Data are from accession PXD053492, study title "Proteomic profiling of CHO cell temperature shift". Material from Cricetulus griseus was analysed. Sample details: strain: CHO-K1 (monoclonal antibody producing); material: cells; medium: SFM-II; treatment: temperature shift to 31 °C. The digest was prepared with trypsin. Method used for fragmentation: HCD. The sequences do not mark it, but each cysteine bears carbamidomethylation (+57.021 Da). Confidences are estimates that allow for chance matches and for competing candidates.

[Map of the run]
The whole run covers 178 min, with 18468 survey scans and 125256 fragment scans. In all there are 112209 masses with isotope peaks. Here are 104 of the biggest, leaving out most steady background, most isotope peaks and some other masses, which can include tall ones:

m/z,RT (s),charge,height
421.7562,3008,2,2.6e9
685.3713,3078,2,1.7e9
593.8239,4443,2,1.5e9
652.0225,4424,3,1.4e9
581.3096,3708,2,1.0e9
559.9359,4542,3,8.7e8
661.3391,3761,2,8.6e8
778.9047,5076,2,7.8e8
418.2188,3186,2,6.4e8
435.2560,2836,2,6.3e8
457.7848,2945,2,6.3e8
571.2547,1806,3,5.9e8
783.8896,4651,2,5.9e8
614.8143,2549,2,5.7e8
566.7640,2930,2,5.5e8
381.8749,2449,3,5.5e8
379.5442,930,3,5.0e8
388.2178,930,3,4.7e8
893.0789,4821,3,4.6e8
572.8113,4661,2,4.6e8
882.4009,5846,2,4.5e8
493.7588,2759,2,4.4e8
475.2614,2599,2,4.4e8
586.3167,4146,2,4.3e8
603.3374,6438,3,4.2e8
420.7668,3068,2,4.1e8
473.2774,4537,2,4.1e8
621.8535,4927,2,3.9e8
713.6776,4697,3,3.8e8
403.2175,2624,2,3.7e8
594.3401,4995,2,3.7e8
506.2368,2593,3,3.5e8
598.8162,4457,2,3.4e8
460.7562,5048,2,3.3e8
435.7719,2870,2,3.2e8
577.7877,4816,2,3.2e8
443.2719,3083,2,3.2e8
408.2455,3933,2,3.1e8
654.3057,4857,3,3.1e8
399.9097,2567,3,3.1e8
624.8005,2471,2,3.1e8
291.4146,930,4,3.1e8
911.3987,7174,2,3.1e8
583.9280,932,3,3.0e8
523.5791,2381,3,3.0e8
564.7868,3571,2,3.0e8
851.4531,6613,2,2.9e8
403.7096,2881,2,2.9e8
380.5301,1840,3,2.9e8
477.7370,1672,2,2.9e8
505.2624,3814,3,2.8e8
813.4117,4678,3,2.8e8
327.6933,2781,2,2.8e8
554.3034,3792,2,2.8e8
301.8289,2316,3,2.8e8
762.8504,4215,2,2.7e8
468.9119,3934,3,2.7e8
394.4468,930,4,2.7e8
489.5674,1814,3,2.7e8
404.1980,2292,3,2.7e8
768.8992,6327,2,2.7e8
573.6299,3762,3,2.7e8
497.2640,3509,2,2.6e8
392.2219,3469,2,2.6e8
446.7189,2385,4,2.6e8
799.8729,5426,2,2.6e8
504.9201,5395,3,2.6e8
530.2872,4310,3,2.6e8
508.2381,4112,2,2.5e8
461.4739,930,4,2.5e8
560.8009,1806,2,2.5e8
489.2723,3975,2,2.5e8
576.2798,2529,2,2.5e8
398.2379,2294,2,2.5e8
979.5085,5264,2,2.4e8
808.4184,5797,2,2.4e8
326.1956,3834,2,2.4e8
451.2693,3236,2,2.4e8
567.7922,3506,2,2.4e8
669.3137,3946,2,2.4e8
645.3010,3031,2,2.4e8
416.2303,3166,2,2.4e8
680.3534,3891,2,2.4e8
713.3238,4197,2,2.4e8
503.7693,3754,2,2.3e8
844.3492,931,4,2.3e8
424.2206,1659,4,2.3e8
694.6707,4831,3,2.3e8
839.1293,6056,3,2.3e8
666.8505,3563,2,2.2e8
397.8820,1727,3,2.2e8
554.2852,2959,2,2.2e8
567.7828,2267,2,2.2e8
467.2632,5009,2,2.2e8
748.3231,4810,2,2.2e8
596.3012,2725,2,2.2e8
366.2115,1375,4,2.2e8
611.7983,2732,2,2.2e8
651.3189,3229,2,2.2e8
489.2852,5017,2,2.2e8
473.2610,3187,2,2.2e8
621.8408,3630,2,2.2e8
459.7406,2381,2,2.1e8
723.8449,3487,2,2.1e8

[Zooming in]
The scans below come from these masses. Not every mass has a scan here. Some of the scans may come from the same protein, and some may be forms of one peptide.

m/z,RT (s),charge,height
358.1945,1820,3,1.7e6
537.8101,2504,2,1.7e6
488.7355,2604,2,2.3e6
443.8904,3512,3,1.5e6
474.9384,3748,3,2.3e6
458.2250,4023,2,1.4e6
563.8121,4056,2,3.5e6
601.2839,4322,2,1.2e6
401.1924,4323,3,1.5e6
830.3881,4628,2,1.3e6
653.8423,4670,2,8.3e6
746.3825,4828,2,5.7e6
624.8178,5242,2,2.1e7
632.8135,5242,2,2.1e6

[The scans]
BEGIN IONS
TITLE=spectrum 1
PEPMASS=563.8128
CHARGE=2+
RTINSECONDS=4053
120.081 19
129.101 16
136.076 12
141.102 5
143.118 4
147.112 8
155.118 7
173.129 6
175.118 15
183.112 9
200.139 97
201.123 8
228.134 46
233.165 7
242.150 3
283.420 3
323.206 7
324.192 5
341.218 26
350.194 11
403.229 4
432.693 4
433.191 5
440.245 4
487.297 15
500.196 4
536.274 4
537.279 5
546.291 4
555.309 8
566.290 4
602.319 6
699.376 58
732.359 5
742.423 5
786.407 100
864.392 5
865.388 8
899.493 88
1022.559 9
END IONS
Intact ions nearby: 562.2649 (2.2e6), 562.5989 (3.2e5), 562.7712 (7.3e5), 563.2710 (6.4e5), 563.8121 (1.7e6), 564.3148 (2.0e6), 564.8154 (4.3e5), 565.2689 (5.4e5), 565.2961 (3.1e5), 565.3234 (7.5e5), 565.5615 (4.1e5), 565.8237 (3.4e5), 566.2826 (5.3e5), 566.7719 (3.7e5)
What each peak is:
175.118 y1
487.297 y4
602.319 y5
699.376 y6
350.194 y6^2
786.407 y7
899.493 y8
228.134 b2
341.218 b3
323.206 b3-H2O
324.192 b3-NH3
200.139 a2
173.129 LS-CO internal
183.112 LS-H2O internal
201.123 LS internal
ID: NLLSPDNVVR
Confidence in the match: 0.99
Could also be: none close

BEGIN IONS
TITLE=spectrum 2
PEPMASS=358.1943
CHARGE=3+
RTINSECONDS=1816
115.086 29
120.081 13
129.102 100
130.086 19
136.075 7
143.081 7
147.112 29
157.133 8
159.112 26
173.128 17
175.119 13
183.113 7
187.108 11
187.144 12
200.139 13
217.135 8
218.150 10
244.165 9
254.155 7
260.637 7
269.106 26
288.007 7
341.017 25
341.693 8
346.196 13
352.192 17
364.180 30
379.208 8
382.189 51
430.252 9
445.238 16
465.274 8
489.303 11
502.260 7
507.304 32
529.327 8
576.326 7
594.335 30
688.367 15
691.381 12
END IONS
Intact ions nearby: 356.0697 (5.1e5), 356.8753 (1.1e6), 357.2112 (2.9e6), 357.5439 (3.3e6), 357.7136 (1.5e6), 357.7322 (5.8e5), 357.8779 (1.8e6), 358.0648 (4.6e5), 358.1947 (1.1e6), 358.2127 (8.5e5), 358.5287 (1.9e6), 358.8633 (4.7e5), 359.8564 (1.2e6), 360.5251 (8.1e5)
What each peak is:
147.112 y1
507.304 y4
254.155 y4^2
594.335 y5
691.381 y6
346.196 y6^2
269.106 b2
382.189 b3
129.102 y1-H2O
130.086 y1-NH3
576.326 y5-H2O
364.180 b3-H2O
352.192 parent-H2O^3
120.081 immonium F
ID: HMLPSGFRK
Confidence in the match: 0.99
Could also be: none close

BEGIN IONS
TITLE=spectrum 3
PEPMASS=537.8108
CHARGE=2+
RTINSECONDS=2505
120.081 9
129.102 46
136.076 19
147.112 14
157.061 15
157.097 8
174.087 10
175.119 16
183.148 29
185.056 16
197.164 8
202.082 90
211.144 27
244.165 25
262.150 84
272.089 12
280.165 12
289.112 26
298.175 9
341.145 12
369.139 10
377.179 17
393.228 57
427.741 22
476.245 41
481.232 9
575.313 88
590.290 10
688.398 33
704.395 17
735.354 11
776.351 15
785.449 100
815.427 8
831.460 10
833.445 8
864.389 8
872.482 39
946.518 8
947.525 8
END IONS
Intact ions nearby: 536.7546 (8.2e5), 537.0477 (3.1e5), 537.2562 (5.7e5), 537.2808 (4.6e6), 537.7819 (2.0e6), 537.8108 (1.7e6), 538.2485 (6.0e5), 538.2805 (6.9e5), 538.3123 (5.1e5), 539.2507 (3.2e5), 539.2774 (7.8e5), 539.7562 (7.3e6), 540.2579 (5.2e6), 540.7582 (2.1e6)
What each peak is:
147.112 y1
244.165 y2
704.395 y6
833.445 y7
946.518 y8
831.460 b7
129.102 y1-H2O
815.427 y7-H2O
136.076 immonium Y
947.525 y8 isotope
ID: KIEPSLYPK
Confidence in the match: 0.90
Could also be: none close
Probable second peptide in the scan: SNSPIVVDSR (2+), giving y1 175.119, b2 202.082, y2 262.150, b3 289.112, y3 377.179, y4 476.245, y5 575.313, y6 688.398, y7 785.449, y8 872.482

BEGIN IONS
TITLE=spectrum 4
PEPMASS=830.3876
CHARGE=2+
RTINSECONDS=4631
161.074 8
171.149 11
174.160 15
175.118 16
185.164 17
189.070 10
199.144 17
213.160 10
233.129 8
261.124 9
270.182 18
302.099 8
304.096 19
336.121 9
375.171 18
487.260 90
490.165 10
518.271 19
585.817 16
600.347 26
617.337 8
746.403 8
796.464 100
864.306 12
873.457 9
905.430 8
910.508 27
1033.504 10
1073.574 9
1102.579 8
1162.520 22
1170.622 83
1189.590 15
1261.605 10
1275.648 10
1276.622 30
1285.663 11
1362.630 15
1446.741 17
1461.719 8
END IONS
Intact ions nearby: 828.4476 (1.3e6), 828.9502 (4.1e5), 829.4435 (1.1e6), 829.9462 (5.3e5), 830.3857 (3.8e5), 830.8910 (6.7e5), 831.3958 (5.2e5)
What each peak is:
175.118 y1
487.260 y4
600.347 y5
796.464 y7
910.508 y8
1073.574 y9
1170.622 y10
585.817 y10^2
1285.663 y11
189.070 b2
304.096 b3
490.165 b5
864.306 b8
161.074 a2
233.129 PY-CO internal
261.124 PY internal
302.099 DAD internal
ID: GMDADPYNPVLPTNR
Confidence in the match: 0.99
Could also be: none close
Probable second peptide in the scan: VIGLSSDLQQVGGASAR (2+), giving b2 213.160, b3 270.182, y6 518.271, y7 617.337, y9 873.457

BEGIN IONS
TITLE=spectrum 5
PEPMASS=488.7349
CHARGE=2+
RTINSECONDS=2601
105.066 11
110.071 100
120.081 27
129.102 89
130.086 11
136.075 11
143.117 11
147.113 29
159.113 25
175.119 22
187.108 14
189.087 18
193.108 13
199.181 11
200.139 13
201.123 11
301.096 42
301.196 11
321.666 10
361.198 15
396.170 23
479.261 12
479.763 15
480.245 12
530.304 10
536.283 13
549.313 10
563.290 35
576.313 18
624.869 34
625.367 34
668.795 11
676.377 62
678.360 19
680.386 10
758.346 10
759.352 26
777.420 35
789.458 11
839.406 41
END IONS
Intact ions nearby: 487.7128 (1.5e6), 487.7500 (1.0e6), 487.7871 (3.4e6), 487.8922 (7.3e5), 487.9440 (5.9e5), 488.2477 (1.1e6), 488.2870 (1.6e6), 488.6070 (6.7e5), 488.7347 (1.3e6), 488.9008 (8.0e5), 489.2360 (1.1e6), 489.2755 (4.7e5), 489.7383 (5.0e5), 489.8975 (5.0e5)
What each peak is:
175.119 y1
563.290 y5
676.377 y6
839.406 y7
301.096 b2
361.198 y3-H2O
396.170 b3-H2O
110.071 immonium H
120.081 immonium F
ID: HM[+31.9898]LPSGFR
Confidence in the match: 0.90
Could also be: none close

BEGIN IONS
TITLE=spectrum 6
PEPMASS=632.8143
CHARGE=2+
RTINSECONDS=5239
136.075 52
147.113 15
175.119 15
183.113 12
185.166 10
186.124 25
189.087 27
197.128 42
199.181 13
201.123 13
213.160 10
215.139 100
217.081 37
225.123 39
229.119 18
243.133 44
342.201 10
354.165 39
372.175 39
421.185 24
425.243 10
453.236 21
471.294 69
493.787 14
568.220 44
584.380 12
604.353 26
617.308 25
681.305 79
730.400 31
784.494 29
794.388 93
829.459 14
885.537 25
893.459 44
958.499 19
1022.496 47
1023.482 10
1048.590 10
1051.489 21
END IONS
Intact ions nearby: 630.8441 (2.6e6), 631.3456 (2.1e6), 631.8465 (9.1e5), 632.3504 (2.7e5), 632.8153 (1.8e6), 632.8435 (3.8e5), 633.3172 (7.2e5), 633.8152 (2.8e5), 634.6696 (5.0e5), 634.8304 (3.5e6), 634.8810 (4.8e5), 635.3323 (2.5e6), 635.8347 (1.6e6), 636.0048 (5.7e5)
What each peak is:
147.113 y1
421.185 y3
568.220 y4
681.305 y5
794.388 y6
893.459 y7
1022.496 y8
243.133 b2
372.175 b3
617.308 y5-CH4SO
829.459 y7-CH4SO
958.499 y8-CH4SO
225.123 b2-H2O
354.165 b3-H2O
453.236 b4-H2O
215.139 a2
185.166 VL-CO internal
201.123 EV-CO internal
213.160 VL internal
229.119 EV internal
342.201 LEV internal
ID: ELEVLLM[+15.9949]CNK
Confidence in the match: 0.99
Could also be: none close

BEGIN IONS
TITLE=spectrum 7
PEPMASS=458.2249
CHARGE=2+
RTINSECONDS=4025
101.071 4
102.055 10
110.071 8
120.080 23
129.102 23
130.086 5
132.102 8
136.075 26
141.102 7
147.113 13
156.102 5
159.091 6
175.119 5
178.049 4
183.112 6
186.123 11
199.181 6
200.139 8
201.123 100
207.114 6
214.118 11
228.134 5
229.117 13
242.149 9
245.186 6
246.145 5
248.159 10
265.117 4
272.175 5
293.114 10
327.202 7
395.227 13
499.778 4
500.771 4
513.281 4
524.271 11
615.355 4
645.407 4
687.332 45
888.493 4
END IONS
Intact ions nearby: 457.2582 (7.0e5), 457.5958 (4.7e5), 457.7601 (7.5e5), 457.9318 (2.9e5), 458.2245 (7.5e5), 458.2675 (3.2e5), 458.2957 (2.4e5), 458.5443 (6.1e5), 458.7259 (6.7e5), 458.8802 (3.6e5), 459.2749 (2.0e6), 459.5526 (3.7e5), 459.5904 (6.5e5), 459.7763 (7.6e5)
What each peak is:
147.113 y1
248.159 y2
395.227 y3
524.271 y4
687.332 y5
229.117 b2
129.102 y1-H2O
130.086 y1-NH3
201.123 a2
265.117 YE-CO internal
293.114 YE internal
102.055 immonium E
120.080 immonium F
136.075 immonium Y
ID: DIYEFTK
Confidence in the match: 0.99
Could also be: none close

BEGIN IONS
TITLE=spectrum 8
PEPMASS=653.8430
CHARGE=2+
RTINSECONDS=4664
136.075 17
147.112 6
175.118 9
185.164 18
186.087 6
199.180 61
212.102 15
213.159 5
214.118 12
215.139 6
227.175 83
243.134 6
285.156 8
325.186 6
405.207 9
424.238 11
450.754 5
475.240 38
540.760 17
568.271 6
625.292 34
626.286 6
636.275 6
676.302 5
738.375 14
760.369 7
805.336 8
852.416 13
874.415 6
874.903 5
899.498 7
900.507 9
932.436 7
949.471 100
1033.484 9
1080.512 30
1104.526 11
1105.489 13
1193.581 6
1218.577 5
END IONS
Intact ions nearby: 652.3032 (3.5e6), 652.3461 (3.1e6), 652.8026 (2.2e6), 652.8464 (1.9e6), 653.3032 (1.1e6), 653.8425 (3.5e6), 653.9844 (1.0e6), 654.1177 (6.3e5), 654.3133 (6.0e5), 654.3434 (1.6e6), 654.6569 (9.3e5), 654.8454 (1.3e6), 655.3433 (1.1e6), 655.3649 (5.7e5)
What each peak is:
147.112 y1
405.207 y4
568.271 y5
625.292 y6
738.375 y7
852.416 y8
949.471 y9
475.240 y9^2
1080.512 y10
540.760 y10^2
227.175 b2
932.436 y9-NH3
199.180 a2
212.102 PN internal
285.156 NIG internal
325.186 PNI internal
136.075 immonium Y
ID: ILMPNIGYGSNK
Confidence in the match: 0.99
Could also be: none close

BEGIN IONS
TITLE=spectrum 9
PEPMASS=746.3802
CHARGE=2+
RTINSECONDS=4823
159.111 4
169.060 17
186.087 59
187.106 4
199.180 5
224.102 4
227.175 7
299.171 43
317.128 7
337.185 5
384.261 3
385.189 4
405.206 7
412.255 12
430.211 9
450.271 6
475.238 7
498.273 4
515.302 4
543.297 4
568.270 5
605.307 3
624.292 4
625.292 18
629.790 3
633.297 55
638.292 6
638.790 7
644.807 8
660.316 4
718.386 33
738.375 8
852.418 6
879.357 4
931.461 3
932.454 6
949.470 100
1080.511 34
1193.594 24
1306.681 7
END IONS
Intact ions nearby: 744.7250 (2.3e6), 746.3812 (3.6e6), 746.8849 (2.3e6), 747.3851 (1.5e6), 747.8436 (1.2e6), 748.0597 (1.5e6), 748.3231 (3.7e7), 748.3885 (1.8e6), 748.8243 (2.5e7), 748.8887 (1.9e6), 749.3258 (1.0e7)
Against scan 8, this peptide measures about 185.07 Da heavier. Recurring here: scan 8's y4, y5, y6, y7, y8, y9, y9^2 and y10. Shifted by that mass: scan 8's b2 to 412.255 (b4 here).
What each peak is:
405.206 y4
568.270 y5
625.292 y6
738.375 y7
852.418 y8
949.470 y9
475.238 y9^2
1080.511 y10
1193.594 y11
1306.681 y12
186.087 b2
299.171 b3
412.255 b4
543.297 b5
931.461 y9-H2O
169.060 b2-NH3
384.261 a4
515.302 a5
199.180 IL-CO internal
227.175 IL internal
ID: GQILMPNIGYGSNK
Confidence in the match: 0.99
Could also be: none close

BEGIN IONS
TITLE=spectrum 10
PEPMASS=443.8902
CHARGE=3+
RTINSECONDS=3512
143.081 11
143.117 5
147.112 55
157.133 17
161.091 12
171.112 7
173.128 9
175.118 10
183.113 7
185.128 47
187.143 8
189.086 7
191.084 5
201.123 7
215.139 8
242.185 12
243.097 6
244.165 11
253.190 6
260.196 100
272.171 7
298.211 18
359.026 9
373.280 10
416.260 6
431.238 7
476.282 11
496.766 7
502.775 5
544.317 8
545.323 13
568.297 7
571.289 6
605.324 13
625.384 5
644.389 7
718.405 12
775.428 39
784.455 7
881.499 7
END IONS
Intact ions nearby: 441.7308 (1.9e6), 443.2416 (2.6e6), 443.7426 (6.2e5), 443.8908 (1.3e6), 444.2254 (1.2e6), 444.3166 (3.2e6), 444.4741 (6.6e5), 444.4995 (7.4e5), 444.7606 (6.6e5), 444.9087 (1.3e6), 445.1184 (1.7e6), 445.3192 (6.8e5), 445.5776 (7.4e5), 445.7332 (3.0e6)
What each peak is:
147.112 y1
431.238 y3
568.297 y4
881.499 y7
571.289 y9^2
189.086 b2
496.766 y8-H2O^2
161.091 a2
ID: TSMESLIHHFK
Confidence in the match: 0.99
Could also be: none close
Probable second peptide in the scan: IGLETSLR (2+), giving b2 171.112, y1 175.118, y4 476.282, y5 605.324, y6 718.405, y7 775.428

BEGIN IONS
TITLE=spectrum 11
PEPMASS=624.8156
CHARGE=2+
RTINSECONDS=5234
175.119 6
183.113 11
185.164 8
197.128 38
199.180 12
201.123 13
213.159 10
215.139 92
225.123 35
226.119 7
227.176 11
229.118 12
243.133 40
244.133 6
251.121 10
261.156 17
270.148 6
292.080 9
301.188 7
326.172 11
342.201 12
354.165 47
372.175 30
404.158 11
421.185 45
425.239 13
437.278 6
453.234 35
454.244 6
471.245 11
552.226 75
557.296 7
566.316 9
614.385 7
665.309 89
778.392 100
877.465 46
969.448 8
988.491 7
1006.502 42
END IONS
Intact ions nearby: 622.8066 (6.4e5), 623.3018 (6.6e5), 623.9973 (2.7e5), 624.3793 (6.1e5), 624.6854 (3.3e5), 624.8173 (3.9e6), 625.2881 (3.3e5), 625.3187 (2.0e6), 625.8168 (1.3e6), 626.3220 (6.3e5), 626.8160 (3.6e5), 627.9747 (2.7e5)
Compared with scan 6, the neutral mass is about 16.00 Da lighter. Recurring here: scan 6's b2, b3 and y3. Moved by the same mass: scan 6's y4 to 552.226, y5 to 665.309, y6 to 778.392, y7 to 877.465, y8 to 1006.502.
What each peak is:
261.156 y2
421.185 y3
552.226 y4
665.309 y5
778.392 y6
877.465 y7
1006.502 y8
243.133 b2
372.175 b3
471.245 b4
404.158 y3-NH3
225.123 b2-H2O
354.165 b3-H2O
453.234 b4-H2O
566.316 b5-H2O
215.139 a2
185.164 VL-CO internal
199.180 LL-CO internal
201.123 EV-CO internal
213.159 VL internal
227.176 LL internal
229.118 EV internal
292.080 MC internal
342.201 LEV internal
ID: ELEVLLMCNK
Confidence in the match: 0.99
Could also be: none close

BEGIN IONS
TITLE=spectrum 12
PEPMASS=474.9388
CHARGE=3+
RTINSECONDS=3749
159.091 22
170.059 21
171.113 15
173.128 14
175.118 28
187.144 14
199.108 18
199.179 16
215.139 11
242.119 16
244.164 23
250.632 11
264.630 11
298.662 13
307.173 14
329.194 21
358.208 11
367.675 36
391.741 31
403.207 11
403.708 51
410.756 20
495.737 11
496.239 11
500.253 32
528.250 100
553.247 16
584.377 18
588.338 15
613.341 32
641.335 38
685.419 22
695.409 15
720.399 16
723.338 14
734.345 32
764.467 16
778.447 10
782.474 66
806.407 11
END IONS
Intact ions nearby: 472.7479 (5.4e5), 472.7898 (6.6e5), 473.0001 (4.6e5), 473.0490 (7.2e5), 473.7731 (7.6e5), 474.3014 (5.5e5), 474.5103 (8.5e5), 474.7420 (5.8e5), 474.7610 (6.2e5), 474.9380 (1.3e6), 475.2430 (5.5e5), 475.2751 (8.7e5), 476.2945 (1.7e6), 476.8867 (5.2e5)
What each peak is:
244.164 y2
358.208 y3
584.377 y5
685.419 y6
782.474 y7
391.741 y7^2
528.250 b5
264.630 b5^2
641.335 b6
764.467 y7-H2O
500.253 a5
613.341 a6
ID: GRDQALPTLLNPK
Confidence in the match: 0.99
Could also be: none close

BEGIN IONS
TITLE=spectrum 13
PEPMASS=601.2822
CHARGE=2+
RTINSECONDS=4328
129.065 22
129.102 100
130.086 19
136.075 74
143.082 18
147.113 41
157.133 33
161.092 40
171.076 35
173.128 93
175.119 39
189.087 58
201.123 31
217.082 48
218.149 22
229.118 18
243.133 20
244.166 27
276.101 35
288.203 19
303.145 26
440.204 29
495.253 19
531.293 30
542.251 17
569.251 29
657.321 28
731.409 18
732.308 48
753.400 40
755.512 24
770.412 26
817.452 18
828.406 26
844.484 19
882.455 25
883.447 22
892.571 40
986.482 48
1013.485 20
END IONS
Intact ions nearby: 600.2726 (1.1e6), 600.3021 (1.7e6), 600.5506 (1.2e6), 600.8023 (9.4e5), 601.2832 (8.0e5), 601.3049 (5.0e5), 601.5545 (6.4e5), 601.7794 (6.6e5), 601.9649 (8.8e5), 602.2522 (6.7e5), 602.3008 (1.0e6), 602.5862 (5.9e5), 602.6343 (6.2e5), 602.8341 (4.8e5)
Relative to scan 10, the neutral mass is about 128.10 Da lighter. The peaks in common include scan 10's b2. Moved by the same mass: that scan's y3 to 303.145 (y2 here), y4 to 440.204 (y3 here), y7 to 753.400 (y6 here).
What each peak is:
303.145 y2
440.204 y3
753.400 y6
882.455 y7
1013.485 y8
189.087 b2
171.076 b2-H2O
161.092 a2
ID: TSMESLIHHF
Confidence in the match: 0.99
Could also be: none close

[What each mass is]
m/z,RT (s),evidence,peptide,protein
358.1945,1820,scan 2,HMLPSGFRK,Rpl32
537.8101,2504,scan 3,KIEPSLYPK,Rpap3
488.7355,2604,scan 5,HM[+31.9898]LPSGFR,Rpl32
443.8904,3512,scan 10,TSMESLIHHFK,Ndufs2
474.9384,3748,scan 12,GRDQALPTLLNPK,Mogs
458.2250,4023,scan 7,DIYEFTK,Ndufs2
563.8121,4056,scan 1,NLLSPDNVVR,Importin-5 (A0A8C2LJ38)
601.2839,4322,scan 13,TSMESLIHHF,Ndufs2
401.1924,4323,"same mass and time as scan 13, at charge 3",TSMESLIHHF,Ndufs2
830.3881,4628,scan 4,GMDADPYNPVLPTNR,Rpap3
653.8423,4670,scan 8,ILMPNIGYGSNK,Rpl32
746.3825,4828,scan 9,GQILMPNIGYGSNK,Rpl32
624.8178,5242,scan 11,ELEVLLMCNK,Rpl32
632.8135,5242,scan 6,ELEVLLM[+15.9949]CNK,Rpl32

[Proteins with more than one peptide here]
- Scans 2, 5, 6, 8, 9 and 11: 5 peptides of 60S ribosomal protein L32 (Rpl32, A0A3L7H9B1). These scans cover residues 51-64, 68-76 and 84-93 of its 135 residues.
- Scans 3 and 4: 2 peptides of RNA polymerase II-associated protein 3 (Rpap3, A0A061IKA8). These scans cover residues 159-173 and 568-576 of its 661 residues.
- Scans 7, 10 and 13: 3 peptides of NADH dehydrogenase [ubiquinone] iron-sulfur protein 2, mitochondrial (Ndufs2, G3HTY6). These scans cover residues 243-249 and 373-383 of its 463 residues.